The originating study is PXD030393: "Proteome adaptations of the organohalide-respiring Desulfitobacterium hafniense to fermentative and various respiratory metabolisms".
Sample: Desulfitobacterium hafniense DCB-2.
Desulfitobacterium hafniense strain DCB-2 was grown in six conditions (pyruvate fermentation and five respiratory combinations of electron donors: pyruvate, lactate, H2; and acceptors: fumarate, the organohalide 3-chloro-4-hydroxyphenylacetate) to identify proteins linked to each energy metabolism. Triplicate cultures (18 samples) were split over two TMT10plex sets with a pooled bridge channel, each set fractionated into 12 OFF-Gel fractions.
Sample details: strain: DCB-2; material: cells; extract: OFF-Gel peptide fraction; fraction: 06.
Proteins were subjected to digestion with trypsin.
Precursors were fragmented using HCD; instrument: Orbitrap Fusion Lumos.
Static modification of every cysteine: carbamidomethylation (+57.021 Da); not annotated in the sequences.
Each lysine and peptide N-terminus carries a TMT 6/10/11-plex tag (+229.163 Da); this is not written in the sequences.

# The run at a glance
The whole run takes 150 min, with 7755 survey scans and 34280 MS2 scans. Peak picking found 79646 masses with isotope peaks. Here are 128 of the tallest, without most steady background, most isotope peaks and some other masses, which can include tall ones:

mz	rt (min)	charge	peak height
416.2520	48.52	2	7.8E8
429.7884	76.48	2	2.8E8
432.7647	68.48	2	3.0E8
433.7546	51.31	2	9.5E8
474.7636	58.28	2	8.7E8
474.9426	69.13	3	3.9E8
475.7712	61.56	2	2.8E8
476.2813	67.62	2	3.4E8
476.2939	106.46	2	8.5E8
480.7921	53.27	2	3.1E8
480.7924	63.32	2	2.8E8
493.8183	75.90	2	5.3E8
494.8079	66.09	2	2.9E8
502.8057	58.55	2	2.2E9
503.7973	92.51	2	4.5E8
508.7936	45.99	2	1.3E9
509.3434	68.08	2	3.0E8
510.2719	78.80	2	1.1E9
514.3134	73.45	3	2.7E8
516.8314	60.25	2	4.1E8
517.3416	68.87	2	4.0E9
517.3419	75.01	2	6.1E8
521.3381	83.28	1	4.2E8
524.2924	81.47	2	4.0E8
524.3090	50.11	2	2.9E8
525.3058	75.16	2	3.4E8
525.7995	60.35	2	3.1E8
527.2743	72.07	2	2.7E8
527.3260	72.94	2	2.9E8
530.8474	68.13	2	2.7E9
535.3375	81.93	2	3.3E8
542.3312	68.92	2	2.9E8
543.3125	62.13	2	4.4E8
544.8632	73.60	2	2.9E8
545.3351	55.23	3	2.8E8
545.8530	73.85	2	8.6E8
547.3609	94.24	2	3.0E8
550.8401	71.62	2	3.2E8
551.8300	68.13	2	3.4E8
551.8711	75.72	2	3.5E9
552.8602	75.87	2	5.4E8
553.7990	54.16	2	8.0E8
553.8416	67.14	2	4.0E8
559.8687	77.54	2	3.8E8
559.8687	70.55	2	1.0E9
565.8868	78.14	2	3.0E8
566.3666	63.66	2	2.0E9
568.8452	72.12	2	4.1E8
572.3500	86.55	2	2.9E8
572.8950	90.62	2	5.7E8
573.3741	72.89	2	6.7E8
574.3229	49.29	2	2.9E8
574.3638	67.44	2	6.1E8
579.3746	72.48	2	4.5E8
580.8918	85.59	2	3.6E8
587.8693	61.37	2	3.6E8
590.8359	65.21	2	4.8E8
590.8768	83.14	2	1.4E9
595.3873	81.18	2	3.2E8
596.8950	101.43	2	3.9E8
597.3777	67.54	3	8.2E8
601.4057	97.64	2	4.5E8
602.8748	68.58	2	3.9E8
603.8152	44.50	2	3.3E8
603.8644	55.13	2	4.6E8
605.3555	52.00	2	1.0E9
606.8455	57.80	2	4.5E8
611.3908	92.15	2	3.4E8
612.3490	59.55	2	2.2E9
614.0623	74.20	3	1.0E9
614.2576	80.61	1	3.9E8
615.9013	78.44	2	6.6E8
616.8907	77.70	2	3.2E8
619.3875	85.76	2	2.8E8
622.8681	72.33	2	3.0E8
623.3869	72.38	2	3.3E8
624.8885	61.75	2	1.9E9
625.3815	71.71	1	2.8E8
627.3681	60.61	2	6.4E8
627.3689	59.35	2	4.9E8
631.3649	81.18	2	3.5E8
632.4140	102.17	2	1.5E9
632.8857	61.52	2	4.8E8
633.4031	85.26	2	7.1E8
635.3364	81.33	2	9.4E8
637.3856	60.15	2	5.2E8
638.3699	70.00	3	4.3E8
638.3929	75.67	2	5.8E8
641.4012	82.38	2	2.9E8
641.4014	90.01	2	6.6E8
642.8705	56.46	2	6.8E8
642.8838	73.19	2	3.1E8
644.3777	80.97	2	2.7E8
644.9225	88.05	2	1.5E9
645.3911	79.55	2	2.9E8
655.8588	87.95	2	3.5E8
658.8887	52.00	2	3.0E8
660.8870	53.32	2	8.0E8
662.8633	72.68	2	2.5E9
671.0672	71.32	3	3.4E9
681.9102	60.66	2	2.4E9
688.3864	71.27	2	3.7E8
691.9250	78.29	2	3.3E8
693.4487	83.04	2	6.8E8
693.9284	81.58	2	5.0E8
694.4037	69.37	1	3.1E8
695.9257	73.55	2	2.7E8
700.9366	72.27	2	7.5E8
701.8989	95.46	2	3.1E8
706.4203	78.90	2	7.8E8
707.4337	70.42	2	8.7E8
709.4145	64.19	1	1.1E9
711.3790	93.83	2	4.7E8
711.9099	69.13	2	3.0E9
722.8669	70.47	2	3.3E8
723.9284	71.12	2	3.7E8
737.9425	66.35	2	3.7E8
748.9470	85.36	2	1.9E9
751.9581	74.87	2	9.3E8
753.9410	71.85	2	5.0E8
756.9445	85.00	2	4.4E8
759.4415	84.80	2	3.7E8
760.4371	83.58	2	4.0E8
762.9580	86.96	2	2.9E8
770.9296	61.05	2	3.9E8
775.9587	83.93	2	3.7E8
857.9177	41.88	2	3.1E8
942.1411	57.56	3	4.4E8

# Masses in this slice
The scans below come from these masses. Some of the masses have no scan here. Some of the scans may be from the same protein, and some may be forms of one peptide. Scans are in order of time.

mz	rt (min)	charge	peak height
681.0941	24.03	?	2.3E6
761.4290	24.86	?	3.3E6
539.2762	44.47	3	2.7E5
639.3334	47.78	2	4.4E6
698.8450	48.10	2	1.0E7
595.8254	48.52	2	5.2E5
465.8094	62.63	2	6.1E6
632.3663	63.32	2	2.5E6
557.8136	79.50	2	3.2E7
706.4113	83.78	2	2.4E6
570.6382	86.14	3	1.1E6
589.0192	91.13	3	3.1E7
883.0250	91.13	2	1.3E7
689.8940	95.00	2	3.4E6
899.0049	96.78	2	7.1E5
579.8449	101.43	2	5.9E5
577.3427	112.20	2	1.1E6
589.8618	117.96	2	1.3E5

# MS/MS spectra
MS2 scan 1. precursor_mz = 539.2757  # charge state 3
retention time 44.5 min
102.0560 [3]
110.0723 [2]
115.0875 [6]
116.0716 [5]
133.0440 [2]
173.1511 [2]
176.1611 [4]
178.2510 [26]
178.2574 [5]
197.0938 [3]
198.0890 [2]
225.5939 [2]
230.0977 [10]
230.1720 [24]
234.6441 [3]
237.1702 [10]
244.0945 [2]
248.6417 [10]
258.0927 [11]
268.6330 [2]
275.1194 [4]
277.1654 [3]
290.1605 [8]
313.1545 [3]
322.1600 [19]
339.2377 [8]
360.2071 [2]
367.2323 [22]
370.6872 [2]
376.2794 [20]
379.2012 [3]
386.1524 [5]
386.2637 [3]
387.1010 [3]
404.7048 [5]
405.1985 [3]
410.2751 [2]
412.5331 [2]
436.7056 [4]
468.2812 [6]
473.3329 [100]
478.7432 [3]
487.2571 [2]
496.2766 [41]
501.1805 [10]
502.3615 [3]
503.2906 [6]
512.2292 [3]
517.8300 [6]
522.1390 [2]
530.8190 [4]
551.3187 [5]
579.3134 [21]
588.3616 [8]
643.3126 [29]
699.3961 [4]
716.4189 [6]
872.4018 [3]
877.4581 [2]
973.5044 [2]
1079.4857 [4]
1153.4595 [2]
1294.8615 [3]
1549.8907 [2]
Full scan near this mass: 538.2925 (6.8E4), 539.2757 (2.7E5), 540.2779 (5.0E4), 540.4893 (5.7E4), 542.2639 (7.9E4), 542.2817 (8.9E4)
Fragment matches: [(376.2794, "y1 +K"), (473.3329, "y2 +P"), (237.1702, "y2^2"), (588.3616, "y3 +D"), (716.4189, "y4 +Q"), (973.5044, "y6 +PC"), (487.2571, "y6^2"), (367.2323, "b1 +H"), (496.2766, "b2 +E"), (248.6417, "b2^2"), (643.3126, "b3 +M(ox)"), (322.1600, "b3^2"), (370.6872, "b4^2 +P"), (699.3961, "y4-17"), (478.7432, "y6-17^2"), (579.3134, "b3-64"), (313.1545, "b3-18^2"), (1079.4857, "b7-64"), (339.2377, "a1"), (468.2812, "a2"), (230.0977, "internal PC-28"), (244.0945, "internal QD"), (258.0927, "internal PC"), (386.1524, "internal PCQ"), (501.1805, "internal PCQD"), (102.0560, "imm(E)"), (110.0723, "imm(H)"), (133.0440, "imm(C(cam))"), (230.1720, "cleaved tag")]
Best hit: HEM(ox)PCQDPK - 99%
Protein: Glutamate synthase (NADPH), homotetrameric (Dhaf_3501, B8FQ58)

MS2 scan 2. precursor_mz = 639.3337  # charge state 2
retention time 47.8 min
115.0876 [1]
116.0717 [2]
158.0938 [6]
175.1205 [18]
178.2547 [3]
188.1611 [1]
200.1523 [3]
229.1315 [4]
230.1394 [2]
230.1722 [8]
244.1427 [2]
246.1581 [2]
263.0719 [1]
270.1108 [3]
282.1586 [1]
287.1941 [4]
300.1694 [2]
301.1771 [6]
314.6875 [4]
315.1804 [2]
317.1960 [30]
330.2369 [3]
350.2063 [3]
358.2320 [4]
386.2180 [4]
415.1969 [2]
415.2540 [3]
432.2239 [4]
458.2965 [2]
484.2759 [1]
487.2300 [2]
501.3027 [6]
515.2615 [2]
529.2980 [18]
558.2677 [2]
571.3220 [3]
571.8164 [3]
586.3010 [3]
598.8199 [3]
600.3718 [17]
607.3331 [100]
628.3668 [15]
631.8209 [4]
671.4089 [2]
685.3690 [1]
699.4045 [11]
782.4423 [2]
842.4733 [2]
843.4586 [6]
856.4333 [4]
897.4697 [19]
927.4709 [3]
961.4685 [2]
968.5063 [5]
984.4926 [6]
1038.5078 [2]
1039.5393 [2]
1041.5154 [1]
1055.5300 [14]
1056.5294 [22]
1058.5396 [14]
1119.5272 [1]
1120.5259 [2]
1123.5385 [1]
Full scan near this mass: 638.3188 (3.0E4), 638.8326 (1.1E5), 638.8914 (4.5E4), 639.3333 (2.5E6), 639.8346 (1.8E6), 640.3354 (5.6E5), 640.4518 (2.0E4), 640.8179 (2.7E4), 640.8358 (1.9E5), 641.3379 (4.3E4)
Fragment matches: [(175.1205, "y1 +R"), (246.1581, "y2 +A"), (317.1960, "y3 +A"), (432.2239, "y4 +D"), (287.1941, "b1 +G"), (358.2320, "b2 +A"), (415.2540, "b3 +G"), (529.2980, "b4 +N"), (628.3668, "b5 +V"), (699.4045, "b6 +A"), (961.4685, "b8 +M(ox)D"), (158.0938, "y1-17"), (229.1315, "y2-17"), (300.1694, "y3-17"), (415.1969, "y4-17"), (515.2615, "y5-64"), (586.3010, "y6-64"), (685.3690, "y7-64"), (856.4333, "y9-64"), (927.4709, "y10-64"), (487.2300, "y10-18^2"), (782.4423, "b7-64"), (897.4697, "b8-64"), (968.5063, "b9-64"), (1039.5393, "b10-64"), (330.2369, "a2"), (501.3027, "a4"), (600.3718, "a5"), (671.4089, "a6"), (607.3331, "prec-64^2"), (230.1722, "cleaved tag")]
Best hit: GAGNVAM(ox)DAAR - 99%
Protein: Glutamate synthase (NADPH), homotetrameric (Dhaf_3501, B8FQ58)

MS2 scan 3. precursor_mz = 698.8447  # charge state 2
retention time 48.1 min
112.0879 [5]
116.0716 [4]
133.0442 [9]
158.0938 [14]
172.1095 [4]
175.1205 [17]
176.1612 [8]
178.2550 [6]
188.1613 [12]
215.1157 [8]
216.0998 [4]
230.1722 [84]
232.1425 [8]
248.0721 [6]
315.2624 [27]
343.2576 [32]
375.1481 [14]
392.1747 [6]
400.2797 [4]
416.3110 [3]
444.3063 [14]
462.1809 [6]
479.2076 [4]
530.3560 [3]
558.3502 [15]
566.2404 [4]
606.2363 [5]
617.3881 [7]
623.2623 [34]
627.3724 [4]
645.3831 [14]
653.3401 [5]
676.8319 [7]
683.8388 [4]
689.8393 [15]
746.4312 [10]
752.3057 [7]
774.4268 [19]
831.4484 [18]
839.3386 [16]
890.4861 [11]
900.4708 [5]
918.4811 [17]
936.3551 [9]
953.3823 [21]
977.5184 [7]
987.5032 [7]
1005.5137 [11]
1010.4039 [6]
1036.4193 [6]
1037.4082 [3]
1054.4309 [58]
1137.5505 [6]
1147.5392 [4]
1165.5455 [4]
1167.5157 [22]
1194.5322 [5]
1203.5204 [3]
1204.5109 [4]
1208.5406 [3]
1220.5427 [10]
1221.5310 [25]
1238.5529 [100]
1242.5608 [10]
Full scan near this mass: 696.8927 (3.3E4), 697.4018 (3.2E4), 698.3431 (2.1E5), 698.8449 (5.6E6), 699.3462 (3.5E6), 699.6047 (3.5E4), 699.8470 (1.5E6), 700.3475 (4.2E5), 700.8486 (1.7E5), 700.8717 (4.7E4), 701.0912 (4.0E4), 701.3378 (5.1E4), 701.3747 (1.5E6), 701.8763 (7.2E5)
Fragment matches: [(175.1205, "y1 +R"), (232.1425, "y2 +G"), (392.1747, "y3 +C"), (479.2076, "y4 +S"), (566.2404, "y5 +S"), (623.2623, "y6 +G"), (752.3057, "y7 +E"), (839.3386, "y8 +S"), (953.3823, "y9 +N"), (1054.4309, "y10 +T"), (343.2576, "b1 +L"), (444.3063, "b2 +T"), (558.3502, "b3 +N"), (645.3831, "b4 +S"), (774.4268, "b5 +E"), (831.4484, "b6 +G"), (918.4811, "b7 +S"), (1005.5137, "b8 +S"), (1165.5455, "b9 +C"), (158.0938, "y1-17"), (215.1157, "y2-17"), (375.1481, "y3-17"), (462.1809, "y4-17"), (606.2363, "y6-17"), (936.3551, "y9-17"), (1036.4193, "y10-18"), (1037.4082, "y10-17"), (627.3724, "b4-18"), (900.4708, "b7-18"), (987.5032, "b8-18"), (1147.5392, "b9-18"), (315.2624, "a1"), (416.3110, "a2"), (530.3560, "a3"), (617.3881, "a4"), (746.4312, "a5"), (890.4861, "a7"), (977.5184, "a8"), (1137.5505, "a9"), (689.8393, "prec-18^2"), (216.0998, "internal TN"), (248.0721, "internal SC"), (112.0879, "imm(R-17)"), (133.0442, "imm(C(cam))"), (230.1722, "cleaved tag")]
Best hit: LTNSEGSSCGR - 99%
Protein: Reductive dehalogenase (Dhaf_0713, B8FVZ1)

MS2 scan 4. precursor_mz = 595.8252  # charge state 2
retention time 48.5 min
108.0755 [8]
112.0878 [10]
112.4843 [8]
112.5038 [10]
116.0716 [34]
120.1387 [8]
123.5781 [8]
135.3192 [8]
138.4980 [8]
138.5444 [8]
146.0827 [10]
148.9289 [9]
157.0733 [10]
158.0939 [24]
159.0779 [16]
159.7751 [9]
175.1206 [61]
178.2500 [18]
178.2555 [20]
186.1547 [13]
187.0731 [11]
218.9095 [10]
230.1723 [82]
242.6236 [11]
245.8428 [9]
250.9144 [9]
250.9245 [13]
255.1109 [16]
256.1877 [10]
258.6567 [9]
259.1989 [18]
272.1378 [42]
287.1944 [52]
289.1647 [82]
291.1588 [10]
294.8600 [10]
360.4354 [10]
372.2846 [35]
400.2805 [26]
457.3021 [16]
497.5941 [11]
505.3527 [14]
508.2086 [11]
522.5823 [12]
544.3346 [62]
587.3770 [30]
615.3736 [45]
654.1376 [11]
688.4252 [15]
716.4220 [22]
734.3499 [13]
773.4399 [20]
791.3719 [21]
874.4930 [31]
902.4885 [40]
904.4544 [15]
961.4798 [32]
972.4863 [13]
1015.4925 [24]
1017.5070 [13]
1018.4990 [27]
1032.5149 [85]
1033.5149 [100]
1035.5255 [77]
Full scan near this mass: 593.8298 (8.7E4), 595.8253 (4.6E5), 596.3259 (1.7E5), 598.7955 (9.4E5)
Fragment matches: [(175.1206, "y1 +R"), (289.1647, "y2 +N"), (734.3499, "y7"), (791.3719, "y8 +G"), (904.4544, "y9 +I"), (287.1944, "b1 +G"), (400.2805, "b2 +I"), (457.3021, "b3 +G"), (544.3346, "b4 +S"), (615.3736, "b5 +A"), (716.4220, "b6 +T"), (773.4399, "b7 +G"), (902.4885, "b8 +E"), (158.0939, "y1-17"), (272.1378, "y2-17"), (259.1989, "a1"), (372.2846, "a2"), (587.3770, "a5"), (688.4252, "a6"), (874.4930, "a8"), (112.0878, "imm(R-17)"), (230.1723, "cleaved tag")]
Best hit: GIGSATGENR - 99%
Protein: Cell division protein FtsZ (ftsZ, B8FT51)

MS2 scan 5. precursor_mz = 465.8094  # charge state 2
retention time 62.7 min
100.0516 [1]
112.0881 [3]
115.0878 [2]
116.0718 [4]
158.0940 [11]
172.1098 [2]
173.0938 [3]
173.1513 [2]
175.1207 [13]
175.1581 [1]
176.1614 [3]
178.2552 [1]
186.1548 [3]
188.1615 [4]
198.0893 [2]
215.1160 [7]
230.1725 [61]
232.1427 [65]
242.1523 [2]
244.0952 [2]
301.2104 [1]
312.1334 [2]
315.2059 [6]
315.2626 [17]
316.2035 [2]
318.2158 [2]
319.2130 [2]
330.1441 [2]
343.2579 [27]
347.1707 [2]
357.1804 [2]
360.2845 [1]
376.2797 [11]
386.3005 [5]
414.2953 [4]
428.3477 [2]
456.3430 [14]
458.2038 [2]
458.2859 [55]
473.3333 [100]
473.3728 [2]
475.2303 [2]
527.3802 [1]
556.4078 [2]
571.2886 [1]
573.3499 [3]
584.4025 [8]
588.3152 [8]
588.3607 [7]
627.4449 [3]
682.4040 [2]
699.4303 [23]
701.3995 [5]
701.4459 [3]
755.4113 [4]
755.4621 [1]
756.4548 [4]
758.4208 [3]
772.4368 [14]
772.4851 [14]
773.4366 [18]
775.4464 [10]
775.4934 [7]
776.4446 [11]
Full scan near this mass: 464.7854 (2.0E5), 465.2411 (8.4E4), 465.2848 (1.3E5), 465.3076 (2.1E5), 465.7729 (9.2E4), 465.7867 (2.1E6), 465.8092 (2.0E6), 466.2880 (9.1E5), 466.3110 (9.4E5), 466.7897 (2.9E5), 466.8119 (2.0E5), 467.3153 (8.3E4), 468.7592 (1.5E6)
Fragment matches: no ion series assigned
Best hit: unknown

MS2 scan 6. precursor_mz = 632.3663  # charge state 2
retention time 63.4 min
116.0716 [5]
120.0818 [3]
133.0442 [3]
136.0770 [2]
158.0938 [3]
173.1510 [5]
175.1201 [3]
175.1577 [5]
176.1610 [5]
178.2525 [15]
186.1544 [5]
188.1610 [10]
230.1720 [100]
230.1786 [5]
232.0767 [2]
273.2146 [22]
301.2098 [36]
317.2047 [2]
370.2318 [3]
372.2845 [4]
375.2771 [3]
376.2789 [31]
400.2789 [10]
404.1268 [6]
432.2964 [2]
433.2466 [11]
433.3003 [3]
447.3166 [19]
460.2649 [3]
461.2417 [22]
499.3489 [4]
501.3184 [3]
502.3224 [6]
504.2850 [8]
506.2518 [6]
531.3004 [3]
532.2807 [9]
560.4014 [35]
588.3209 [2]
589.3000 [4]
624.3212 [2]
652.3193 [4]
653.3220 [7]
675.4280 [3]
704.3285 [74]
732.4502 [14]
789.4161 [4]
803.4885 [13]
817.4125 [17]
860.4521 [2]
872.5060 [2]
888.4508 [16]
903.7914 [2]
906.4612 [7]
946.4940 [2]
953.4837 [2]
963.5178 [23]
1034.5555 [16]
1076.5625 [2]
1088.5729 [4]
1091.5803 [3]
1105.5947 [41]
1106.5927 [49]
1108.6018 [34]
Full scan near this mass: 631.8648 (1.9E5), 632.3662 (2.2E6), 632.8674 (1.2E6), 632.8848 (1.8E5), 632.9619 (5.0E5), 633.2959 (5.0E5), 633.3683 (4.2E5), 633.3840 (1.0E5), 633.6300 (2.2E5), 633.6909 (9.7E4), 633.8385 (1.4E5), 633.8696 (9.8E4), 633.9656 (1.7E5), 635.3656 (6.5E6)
Fragment matches: [(376.2789, "y1 +K"), (447.3166, "y2 +A"), (560.4014, "y3 +L"), (675.4280, "y4 +D"), (732.4502, "y5 +G"), (803.4885, "y6 +A"), (963.5178, "y7 +C"), (301.2098, "b1 +A"), (461.2417, "b2 +C"), (532.2807, "b3 +A"), (589.3000, "b4 +G"), (704.3285, "b5 +D"), (817.4125, "b6 +L"), (888.4508, "b7 +A"), (946.4940, "y7-17"), (273.2146, "a1"), (433.2466, "a2"), (504.2850, "a3"), (789.4161, "a6"), (860.4521, "a7"), (232.0767, "internal CA"), (404.1268, "internal CAGD"), (133.0442, "imm(C(cam))"), (230.1720, "cleaved tag")]
Best hit: ACAGDLAK - 99%
Protein: Glutamate synthase (NADPH), homotetrameric (Dhaf_3501, B8FQ58)

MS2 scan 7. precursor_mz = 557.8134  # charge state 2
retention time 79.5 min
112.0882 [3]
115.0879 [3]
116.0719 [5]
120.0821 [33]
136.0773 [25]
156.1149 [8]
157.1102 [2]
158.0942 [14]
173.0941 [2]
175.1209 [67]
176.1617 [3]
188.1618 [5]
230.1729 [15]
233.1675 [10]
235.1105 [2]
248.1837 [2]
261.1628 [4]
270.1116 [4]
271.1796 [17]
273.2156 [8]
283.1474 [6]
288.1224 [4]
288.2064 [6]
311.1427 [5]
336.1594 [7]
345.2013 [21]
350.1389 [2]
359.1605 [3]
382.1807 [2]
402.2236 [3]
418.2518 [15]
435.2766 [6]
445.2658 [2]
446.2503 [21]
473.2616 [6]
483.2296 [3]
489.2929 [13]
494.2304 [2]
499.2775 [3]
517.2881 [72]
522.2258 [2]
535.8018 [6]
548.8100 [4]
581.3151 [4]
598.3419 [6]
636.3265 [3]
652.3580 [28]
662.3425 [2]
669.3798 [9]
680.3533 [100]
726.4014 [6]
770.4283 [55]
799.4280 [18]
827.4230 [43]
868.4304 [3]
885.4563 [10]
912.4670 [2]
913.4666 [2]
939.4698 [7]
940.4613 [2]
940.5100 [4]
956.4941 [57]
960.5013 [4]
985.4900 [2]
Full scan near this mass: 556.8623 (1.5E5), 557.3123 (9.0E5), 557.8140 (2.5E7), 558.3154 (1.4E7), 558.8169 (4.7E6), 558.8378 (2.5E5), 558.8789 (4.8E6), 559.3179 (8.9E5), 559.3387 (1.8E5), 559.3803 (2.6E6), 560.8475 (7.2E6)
Fragment matches: [(175.1209, "y1 +R"), (288.2064, "y2 +L"), (435.2766, "y3 +F"), (598.3419, "y4 +Y"), (669.3798, "y5 +A"), (770.4283, "y6 +T"), (345.2013, "b1 +D"), (446.2503, "b2 +T"), (517.2881, "b3 +A"), (680.3533, "b4 +Y"), (827.4230, "b5 +F"), (940.5100, "b6 +L"), (157.1102, "y1-18"), (158.0942, "y1-17"), (271.1796, "y2-17"), (581.3151, "y4-17"), (652.3580, "y5-17"), (499.2775, "b3-18"), (662.3425, "b4-18"), (418.2518, "a2"), (489.2929, "a3"), (799.4280, "a5"), (548.8100, "prec-18^2"), (173.0941, "internal TA"), (233.1675, "internal FL-28"), (235.1105, "internal AY"), (261.1628, "internal FL"), (283.1474, "internal YF-28"), (311.1427, "internal YF"), (336.1594, "internal TAY"), (382.1807, "internal AYF"), (483.2296, "internal TAYF"), (112.0882, "imm(R-17)"), (120.0821, "imm(F)"), (136.0773, "imm(Y)"), (230.1729, "cleaved tag")]
Best hit: DTAYFLR - 99%
Protein: Reductive dehalogenase (Dhaf_0713, B8FVZ1)

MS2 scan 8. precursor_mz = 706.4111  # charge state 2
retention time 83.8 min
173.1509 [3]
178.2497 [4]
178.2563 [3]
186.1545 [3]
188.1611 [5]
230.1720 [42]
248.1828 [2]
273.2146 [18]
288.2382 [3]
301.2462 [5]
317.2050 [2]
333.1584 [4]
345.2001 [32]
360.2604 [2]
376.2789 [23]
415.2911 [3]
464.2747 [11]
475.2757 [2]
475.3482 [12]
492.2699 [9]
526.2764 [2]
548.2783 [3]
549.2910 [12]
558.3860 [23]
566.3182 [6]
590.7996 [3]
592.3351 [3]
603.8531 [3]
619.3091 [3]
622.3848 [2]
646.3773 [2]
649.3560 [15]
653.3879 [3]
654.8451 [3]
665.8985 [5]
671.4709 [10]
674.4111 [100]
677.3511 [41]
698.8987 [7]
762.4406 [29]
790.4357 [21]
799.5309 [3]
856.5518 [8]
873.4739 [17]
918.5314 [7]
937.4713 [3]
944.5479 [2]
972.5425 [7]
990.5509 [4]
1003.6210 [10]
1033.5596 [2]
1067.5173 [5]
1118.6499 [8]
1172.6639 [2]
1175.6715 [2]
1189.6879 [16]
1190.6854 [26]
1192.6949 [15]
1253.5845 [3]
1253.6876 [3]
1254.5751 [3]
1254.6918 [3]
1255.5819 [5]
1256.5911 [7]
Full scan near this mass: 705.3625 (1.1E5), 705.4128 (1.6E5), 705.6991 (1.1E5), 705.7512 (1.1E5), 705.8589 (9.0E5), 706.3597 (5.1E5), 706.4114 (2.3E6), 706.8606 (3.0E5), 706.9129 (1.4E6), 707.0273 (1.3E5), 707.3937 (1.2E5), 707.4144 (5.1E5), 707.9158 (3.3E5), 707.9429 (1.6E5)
Fragment matches: [(376.2789, "y1 +K"), (475.3482, "y2 +V"), (622.3848, "y3 +M(ox)"), (345.2001, "b1 +D"), (492.2699, "b2 +F"), (549.2910, "b3 +G"), (677.3511, "b4 +Q"), (790.4357, "b5 +I"), (937.4713, "b6 +M(ox)"), (558.3860, "y3-64"), (671.4709, "y4-64"), (799.5309, "y5-64"), (856.5518, "y6-64"), (1003.6210, "y7-64"), (873.4739, "b6-64"), (972.5425, "b7-64"), (317.2050, "a1"), (464.2747, "a2"), (649.3560, "a4"), (762.4406, "a5"), (674.4111, "prec-64^2"), (333.1584, "internal FGQ"), (230.1720, "cleaved tag")]
Best hit: DFGQIM(ox)VK - 99%
Protein: Acriflavin resistance protein (Dhaf_3232, B8G1J8)

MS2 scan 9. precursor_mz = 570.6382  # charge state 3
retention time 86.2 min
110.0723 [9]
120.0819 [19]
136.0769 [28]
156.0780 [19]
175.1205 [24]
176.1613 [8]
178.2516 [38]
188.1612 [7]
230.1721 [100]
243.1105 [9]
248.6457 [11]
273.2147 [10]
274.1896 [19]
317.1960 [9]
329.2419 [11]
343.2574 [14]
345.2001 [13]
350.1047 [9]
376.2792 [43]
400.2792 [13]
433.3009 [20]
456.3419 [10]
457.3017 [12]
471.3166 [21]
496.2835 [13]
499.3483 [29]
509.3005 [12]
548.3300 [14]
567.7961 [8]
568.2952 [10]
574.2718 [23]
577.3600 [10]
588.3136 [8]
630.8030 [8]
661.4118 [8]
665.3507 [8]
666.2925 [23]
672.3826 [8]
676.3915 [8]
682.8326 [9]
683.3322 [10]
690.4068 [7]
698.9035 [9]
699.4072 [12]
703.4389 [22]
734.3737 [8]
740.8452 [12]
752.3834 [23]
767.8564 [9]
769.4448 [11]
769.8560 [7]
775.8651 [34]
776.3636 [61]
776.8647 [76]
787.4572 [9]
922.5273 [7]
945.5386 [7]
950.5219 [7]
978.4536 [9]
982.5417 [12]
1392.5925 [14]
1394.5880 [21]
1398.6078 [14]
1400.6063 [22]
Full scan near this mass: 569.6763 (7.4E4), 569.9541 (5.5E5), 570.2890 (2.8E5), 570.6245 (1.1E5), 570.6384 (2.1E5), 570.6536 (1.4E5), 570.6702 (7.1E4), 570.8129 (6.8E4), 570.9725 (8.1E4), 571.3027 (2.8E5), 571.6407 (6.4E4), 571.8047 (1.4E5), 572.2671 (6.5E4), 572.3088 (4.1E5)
Fragment matches: [(175.1205, "y1 +R"), (317.1960, "y3 +AA"), (666.2925, "y6 +AM(diox)D"), (329.2419, "b1 +V"), (400.2792, "b2 +A"), (499.3483, "b3 +V"), (703.4389, "b5 +FG"), (945.5386, "b8 +AGN"), (120.0819, "imm(F)"), (230.1721, "cleaved tag")]
Best hit: VAVFGAGNVAM(diox)DAAR - 40%
Protein: Glutamate synthase (NADPH), homotetrameric (Dhaf_3501, B8FQ58), if the peptide is right

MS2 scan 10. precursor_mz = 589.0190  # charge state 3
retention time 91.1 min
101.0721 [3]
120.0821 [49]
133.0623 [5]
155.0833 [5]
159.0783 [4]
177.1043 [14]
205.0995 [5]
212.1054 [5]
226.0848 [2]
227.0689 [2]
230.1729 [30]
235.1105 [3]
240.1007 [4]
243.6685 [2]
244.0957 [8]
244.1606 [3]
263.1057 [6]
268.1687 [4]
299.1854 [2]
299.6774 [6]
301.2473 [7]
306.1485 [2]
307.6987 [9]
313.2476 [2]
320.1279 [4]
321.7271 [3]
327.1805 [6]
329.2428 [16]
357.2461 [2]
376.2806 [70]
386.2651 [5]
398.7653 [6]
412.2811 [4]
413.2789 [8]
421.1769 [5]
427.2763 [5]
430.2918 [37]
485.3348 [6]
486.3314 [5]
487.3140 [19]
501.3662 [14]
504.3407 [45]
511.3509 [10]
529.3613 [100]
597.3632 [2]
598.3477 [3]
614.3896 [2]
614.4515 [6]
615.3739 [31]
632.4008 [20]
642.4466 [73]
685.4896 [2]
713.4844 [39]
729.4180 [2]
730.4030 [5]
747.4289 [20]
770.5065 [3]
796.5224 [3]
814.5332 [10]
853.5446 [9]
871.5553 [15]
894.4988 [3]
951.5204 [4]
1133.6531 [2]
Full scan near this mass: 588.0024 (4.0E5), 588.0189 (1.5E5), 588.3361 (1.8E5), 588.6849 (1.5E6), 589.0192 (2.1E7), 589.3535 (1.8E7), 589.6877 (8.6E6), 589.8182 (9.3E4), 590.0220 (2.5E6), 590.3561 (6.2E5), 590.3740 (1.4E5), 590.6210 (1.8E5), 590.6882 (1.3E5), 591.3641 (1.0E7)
Fragment matches: [(376.2806, "y1 +K"), (504.3407, "y2 +Q"), (632.4008, "y3 +Q"), (747.4289, "y4 +D"), (894.4988, "y5 +F"), (951.5204, "y6 +G"), (329.2428, "b1 +V"), (430.2918, "b2 +T"), (529.3613, "b3 +V"), (642.4466, "b4 +I"), (713.4844, "b5 +A"), (814.5332, "b6 +T"), (871.5553, "b7 +G"), (1133.6531, "b9 +FD"), (486.3314, "y2-18"), (487.3140, "y2-17"), (244.1606, "y2-17^2"), (614.3896, "y3-18"), (615.3739, "y3-17"), (729.4180, "y4-18"), (730.4030, "y4-17"), (412.2811, "b2-18"), (511.3509, "b3-18"), (796.5224, "b6-18"), (853.5446, "b7-18"), (301.2473, "a1"), (501.3662, "a3"), (614.4515, "a4"), (685.4896, "a5"), (159.0783, "internal TG"), (177.1043, "internal GF-28"), (205.0995, "internal GF"), (235.1105, "internal FD-28"), (244.0957, "internal DQ"), (263.1057, "internal FD"), (306.1485, "internal TGF"), (320.1279, "internal GFD"), (421.1769, "internal TGFD"), (101.0721, "imm(Q)"), (120.0821, "imm(F)"), (230.1729, "cleaved tag")]
Best hit: VTVIATGFDQQK - 99%
Protein: Cell division protein FtsZ (ftsZ, B8FT51)

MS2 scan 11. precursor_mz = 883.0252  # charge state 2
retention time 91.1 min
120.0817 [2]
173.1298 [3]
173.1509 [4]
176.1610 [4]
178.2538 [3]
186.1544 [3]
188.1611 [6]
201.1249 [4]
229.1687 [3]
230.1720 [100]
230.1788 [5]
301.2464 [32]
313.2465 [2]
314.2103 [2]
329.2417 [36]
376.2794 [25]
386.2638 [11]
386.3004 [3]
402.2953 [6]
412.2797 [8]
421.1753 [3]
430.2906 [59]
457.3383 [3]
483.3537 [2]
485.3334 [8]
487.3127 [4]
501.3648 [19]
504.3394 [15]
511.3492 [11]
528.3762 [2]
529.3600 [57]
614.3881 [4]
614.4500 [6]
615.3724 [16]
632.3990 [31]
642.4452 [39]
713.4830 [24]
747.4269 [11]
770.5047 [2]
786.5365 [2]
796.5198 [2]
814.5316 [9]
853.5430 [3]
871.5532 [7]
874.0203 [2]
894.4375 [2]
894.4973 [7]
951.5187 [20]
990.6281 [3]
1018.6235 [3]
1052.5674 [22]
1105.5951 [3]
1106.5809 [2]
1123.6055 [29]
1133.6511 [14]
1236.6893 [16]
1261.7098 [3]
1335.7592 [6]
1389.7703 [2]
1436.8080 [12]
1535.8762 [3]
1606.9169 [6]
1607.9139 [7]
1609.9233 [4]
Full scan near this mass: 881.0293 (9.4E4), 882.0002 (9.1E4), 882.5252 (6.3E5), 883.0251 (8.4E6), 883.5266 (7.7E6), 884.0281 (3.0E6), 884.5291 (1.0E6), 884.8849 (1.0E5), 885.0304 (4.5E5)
The same neutral mass as scan 10, at another charge and at about the same time. The peaks in common include that scan's b7, b9, y1, y2, y3, y4, y5 and y6.
Fragment matches: [(376.2794, "y1 +K"), (504.3394, "y2 +Q"), (632.3990, "y3 +Q"), (747.4269, "y4 +D"), (894.4973, "y5 +F"), (951.5187, "y6 +G"), (1052.5674, "y7 +T"), (1123.6055, "y8 +A"), (1236.6893, "y9 +I"), (1335.7592, "y10 +V"), (1436.8080, "y11 +T"), (329.2417, "b1 +V"), (430.2906, "b2 +T"), (529.3600, "b3 +V"), (642.4452, "b4 +I"), (713.4830, "b5 +A"), (814.5316, "b6 +T"), (871.5532, "b7 +G"), (1018.6235, "b8 +F"), (1133.6511, "b9 +D"), (1261.7098, "b10 +Q"), (1389.7703, "b11 +Q"), (487.3127, "y2-17"), (614.3881, "y3-18"), (615.3724, "y3-17"), (1105.5951, "y8-18"), (1106.5809, "y8-17"), (412.2797, "b2-18"), (511.3492, "b3-18"), (796.5198, "b6-18"), (853.5430, "b7-18"), (301.2464, "a1"), (402.2953, "a2"), (501.3648, "a3"), (614.4500, "a4"), (786.5365, "a6"), (990.6281, "a8"), (874.0203, "prec-18^2"), (173.1298, "internal TV-28"), (201.1249, "internal TV"), (314.2103, "internal TVI"), (421.1753, "internal TGFD"), (120.0817, "imm(F)"), (230.1720, "cleaved tag")]
Best hit: VTVIATGFDQQK - 99%
Protein: Cell division protein FtsZ (ftsZ, B8FT51)

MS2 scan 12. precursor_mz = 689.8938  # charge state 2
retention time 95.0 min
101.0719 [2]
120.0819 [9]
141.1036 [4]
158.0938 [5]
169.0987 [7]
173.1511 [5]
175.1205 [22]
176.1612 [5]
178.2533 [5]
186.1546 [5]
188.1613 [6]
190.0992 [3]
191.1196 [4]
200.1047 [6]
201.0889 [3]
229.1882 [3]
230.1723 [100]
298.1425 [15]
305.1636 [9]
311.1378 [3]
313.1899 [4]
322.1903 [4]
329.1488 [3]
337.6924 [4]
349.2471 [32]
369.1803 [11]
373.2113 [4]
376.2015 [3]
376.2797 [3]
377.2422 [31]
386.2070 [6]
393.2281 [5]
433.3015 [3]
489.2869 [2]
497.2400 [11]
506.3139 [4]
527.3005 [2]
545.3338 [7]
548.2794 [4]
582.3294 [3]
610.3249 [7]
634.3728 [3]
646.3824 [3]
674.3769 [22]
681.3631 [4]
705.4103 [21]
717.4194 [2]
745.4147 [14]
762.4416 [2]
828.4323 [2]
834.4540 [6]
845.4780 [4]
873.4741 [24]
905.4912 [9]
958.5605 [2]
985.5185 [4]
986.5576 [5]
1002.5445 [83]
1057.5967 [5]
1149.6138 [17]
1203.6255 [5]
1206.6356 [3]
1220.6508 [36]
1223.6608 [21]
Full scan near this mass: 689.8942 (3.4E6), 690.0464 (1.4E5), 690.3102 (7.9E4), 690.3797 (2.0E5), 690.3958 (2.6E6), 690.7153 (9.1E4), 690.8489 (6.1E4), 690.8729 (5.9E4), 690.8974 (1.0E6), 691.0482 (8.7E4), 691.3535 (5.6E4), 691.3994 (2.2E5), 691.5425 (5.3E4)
Fragment matches: [(175.1205, "y1 +R"), (322.1903, "y2 +F"), (393.2281, "y3 +A"), (506.3139, "y4 +L"), (634.3728, "y5 +Q"), (705.4103, "y6 +A"), (834.4540, "y7 +E"), (905.4912, "y8 +A"), (1002.5445, "y9 +P"), (377.2422, "b1 +F"), (545.3338, "b3 +PA"), (674.3769, "b4 +E"), (745.4147, "b5 +A"), (873.4741, "b6 +Q"), (986.5576, "b7 +L"), (1057.5967, "b8 +A"), (158.0938, "y1-17"), (305.1636, "y2-17"), (376.2015, "y3-17"), (489.2869, "y4-17"), (985.5185, "y9-17"), (349.2471, "a1"), (646.3824, "a4"), (717.4194, "a5"), (845.4780, "a6"), (958.5605, "a7"), (141.1036, "internal PA-28"), (169.0987, "internal PA"), (200.1047, "internal AQ"), (201.0889, "internal AE"), (298.1425, "internal PAE"), (311.1378, "internal EAQ-18"), (313.1899, "internal AQL"), (329.1488, "internal EAQ"), (369.1803, "internal PAEA"), (497.2400, "internal PAEAQ"), (610.3249, "internal PAEAQL"), (101.0719, "imm(Q)"), (120.0819, "imm(F)"), (230.1723, "cleaved tag")]
Best hit: FPAEAQLAFR - 99%
Protein: 4Fe-4S ferredoxin-type domain-containing protein (Dhaf_2860, B8FXG4)

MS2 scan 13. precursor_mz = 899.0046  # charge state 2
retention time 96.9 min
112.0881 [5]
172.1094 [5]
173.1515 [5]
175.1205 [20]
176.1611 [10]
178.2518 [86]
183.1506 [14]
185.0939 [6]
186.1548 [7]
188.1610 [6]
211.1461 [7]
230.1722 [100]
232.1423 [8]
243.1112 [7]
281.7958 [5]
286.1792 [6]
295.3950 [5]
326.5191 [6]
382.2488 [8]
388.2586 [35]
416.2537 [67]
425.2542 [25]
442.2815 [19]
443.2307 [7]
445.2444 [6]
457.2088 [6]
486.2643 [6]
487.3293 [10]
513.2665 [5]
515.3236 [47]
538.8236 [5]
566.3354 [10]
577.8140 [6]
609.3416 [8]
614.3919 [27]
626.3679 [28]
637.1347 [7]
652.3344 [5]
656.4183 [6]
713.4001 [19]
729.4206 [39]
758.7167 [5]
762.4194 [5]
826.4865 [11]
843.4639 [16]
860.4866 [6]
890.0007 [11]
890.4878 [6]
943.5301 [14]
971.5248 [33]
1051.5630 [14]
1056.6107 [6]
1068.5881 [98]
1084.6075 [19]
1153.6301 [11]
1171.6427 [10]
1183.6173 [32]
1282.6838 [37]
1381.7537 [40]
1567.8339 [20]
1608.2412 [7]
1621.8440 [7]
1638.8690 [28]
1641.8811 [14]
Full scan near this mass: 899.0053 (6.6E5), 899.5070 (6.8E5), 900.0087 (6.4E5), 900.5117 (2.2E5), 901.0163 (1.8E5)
Fragment matches: [(175.1205, "y1 +R"), (232.1423, "y2 +G"), (442.2815, "y4 +PL"), (626.3679, "y6 +PS"), (713.4001, "y7 +S"), (826.4865, "y8 +L"), (1068.5881, "y10 +NQ"), (1183.6173, "y11 +D"), (1282.6838, "y12 +V"), (1381.7537, "y13 +V"), (416.2537, "b1 +W"), (515.3236, "b2 +V"), (614.3919, "b3 +V"), (729.4206, "b4 +D"), (843.4639, "b5 +N"), (971.5248, "b6 +Q"), (1084.6075, "b7 +L"), (1171.6427, "b8 +S"), (425.2542, "y4-17"), (609.3416, "y6-17"), (1051.5630, "y10-17"), (1153.6301, "b8-18"), (388.2586, "a1"), (487.3293, "a2"), (943.5301, "a6"), (1056.6107, "a7"), (890.0007, "prec-18^2"), (890.4878, "prec-17^2"), (183.1506, "internal PL-28"), (185.0939, "internal SP"), (211.1461, "internal PL"), (243.1112, "internal NQ"), (443.2307, "internal NQLS"), (457.2088, "internal VDNQ"), (112.0881, "imm(R-17)"), (230.1722, "cleaved tag")]
Best hit: WVVDNQLSPSPLGR - 99%
Protein: S-adenosyl-L-methionine-dependent methyltransferase (Dhaf_1131, B8FZW7)

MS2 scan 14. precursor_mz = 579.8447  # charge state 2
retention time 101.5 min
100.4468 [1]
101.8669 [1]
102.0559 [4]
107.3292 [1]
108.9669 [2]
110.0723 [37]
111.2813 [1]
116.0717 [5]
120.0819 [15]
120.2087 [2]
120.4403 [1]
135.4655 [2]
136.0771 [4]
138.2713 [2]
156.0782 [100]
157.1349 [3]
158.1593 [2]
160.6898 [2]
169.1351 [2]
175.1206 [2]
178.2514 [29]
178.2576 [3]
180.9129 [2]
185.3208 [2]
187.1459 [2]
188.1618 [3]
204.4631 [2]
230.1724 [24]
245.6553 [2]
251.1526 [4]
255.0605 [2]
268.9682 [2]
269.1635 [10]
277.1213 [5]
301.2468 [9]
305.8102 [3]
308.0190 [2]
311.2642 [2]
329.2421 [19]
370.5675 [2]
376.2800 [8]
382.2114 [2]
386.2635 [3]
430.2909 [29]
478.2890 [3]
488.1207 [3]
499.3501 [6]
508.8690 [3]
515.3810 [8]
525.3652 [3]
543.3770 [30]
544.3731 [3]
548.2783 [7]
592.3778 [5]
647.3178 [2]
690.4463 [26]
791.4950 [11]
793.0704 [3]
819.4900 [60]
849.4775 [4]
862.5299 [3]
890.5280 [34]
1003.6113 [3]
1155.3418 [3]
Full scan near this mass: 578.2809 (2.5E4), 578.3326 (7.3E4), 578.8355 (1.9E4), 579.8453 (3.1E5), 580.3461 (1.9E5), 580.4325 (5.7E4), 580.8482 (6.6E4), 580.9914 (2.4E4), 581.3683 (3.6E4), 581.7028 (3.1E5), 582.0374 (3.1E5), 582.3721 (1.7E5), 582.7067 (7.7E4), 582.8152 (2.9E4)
Fragment matches: [(156.0782, "y1 +H"), (269.1635, "y2 +L"), (329.2421, "b1 +V"), (430.2909, "b2 +T"), (543.3770, "b3 +I"), (690.4463, "b4 +F"), (819.4900, "b5 +E"), (890.5280, "b6 +A"), (1003.6113, "b7 +L"), (251.1526, "y2-18"), (525.3652, "b3-18"), (301.2468, "a1"), (515.3810, "a3"), (791.4950, "a5"), (862.5299, "a6"), (277.1213, "internal FE"), (102.0559, "imm(E)"), (110.0723, "imm(H)"), (120.0819, "imm(F)"), (230.1724, "cleaved tag")]
Best hit: VTIFEALH - 99%
Protein: Glutamate synthase (NADPH), homotetrameric (Dhaf_3501, B8FQ58)

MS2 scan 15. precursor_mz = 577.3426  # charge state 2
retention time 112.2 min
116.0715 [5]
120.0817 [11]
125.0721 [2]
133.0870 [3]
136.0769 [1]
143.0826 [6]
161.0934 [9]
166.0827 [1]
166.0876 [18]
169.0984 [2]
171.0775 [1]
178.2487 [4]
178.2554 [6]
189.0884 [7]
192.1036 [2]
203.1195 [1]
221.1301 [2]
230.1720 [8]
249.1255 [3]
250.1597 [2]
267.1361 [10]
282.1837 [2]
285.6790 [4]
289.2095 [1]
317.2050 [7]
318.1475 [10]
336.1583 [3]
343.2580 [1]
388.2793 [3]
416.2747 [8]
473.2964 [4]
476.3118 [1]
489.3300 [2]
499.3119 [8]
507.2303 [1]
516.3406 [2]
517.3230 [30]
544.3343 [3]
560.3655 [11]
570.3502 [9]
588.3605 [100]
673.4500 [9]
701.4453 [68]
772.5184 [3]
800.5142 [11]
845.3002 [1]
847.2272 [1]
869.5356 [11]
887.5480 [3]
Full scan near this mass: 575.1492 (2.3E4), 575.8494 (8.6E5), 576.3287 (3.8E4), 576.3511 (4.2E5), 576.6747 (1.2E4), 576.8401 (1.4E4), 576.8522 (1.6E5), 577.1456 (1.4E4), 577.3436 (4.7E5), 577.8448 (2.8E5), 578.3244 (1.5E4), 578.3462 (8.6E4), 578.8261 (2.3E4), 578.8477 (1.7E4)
Fragment matches: [(166.0876, "y1 +F"), (267.1361, "y2 +T"), (317.2050, "b1 +S"), (416.2747, "b2 +V"), (517.3230, "b3 +T"), (588.3605, "b4 +A"), (701.4453, "b5 +L"), (800.5142, "b6 +V"), (887.5480, "b7 +S"), (249.1255, "y2-18"), (336.1583, "y3-18"), (499.3119, "b3-18"), (570.3502, "b4-18"), (869.5356, "b7-18"), (289.2095, "a1"), (388.2793, "a2"), (489.3300, "a3"), (560.3655, "a4"), (673.4500, "a5"), (772.5184, "a6"), (161.0934, "internal ST-28"), (171.0775, "internal ST-18"), (189.0884, "internal ST"), (120.0817, "imm(F)"), (230.1720, "cleaved tag")]
Best hit: SVTALVSTF - 99%
Protein: S-adenosyl-L-methionine-dependent methyltransferase (Dhaf_1131, B8FZW7)

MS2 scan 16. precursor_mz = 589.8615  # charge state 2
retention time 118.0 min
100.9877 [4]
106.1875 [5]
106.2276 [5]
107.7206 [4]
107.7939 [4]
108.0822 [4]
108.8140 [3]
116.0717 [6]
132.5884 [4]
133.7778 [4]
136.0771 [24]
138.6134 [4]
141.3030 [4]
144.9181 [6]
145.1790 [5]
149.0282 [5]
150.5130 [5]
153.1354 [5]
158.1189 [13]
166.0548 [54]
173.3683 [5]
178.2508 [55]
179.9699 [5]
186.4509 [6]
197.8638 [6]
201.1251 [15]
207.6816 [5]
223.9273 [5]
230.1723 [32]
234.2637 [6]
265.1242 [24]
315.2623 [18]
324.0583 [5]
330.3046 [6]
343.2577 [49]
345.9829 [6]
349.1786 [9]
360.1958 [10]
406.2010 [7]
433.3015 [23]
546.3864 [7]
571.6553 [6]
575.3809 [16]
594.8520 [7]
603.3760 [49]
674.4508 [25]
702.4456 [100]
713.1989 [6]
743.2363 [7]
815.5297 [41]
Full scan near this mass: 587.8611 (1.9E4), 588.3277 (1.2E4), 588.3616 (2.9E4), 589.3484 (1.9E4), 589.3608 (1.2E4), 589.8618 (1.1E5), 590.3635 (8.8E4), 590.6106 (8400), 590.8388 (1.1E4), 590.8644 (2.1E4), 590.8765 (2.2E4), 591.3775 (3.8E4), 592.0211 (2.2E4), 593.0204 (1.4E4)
Fragment matches: [(166.0548, "y1 +M(ox)"), (265.1242, "y2 +V"), (343.2577, "b1 +L"), (603.3760, "b3 +PY"), (702.4456, "b4 +V"), (815.5297, "b5 +I"), (201.1251, "y2-64"), (315.2623, "a1"), (575.3809, "a3"), (674.4508, "a4"), (360.1958, "internal PYV"), (136.0771, "imm(Y)"), (230.1723, "cleaved tag")]
Best hit: LPYVIVVM(ox) - 99%
Protein: Reductive dehalogenase (Dhaf_0713, B8FVZ1)

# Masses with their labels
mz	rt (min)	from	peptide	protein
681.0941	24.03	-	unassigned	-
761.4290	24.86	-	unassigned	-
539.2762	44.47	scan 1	HEM(ox)PCQDPK	Glutamate synthase (NADPH), homotetrameric (B8FQ58)
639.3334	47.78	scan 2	GAGNVAM(ox)DAAR	Glutamate synthase (NADPH), homotetrameric (B8FQ58)
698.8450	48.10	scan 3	LTNSEGSSCGR	Reductive dehalogenase (B8FVZ1)
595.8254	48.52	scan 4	GIGSATGENR	ftsZ
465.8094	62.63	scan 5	unassigned	-
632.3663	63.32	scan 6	ACAGDLAK	Glutamate synthase (NADPH), homotetrameric (B8FQ58)
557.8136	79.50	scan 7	DTAYFLR	Reductive dehalogenase (B8FVZ1)
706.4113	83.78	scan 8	DFGQIM(ox)VK	Acriflavin resistance protein (B8G1J8)
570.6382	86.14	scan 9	VAVFGAGNVAM(diox)DAAR (only a guess)	Glutamate synthase (NADPH), homotetrameric (B8FQ58), if the peptide is right
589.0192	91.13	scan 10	VTVIATGFDQQK	ftsZ
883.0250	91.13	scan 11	VTVIATGFDQQK	ftsZ
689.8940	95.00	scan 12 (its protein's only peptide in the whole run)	FPAEAQLAFR	4Fe-4S ferredoxin-type domain-containing protein (B8FXG4) (rests on one peptide)
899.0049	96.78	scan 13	WVVDNQLSPSPLGR	S-adenosyl-L-methionine-dependent methyltransferase (B8FZW7)
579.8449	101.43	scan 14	VTIFEALH	Glutamate synthase (NADPH), homotetrameric (B8FQ58)
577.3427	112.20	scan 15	SVTALVSTF	S-adenosyl-L-methionine-dependent methyltransferase (B8FZW7)
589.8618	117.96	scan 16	LPYVIVVM(ox)	Reductive dehalogenase (B8FVZ1)

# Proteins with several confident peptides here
- Scans 1, 2, 6 and 14: 4 peptides of Glutamate synthase (NADPH), homotetrameric (Dhaf_3501, B8FQ58). These scans cover residues 8-16, 153-160, 165-172 and 286-296 of its 463 residues. Scan 9 may belong here too.
- Scans 3, 7 and 16: 3 peptides of Reductive dehalogenase (Dhaf_0713, B8FVZ1). These scans cover residues 174-180, 221-228 and 382-392 of its 458 residues.
- Scans 4, 10 and 11: 2 peptides of Cell division protein FtsZ (ftsZ, B8FT51). These scans cover residues 227-236 and 308-319 of its 353 residues.
- Scans 13 and 15: 2 peptides of S-adenosyl-L-methionine-dependent methyltransferase (Dhaf_1131, B8FZW7). These scans cover residues 5-13 and 69-82 of its 304 residues.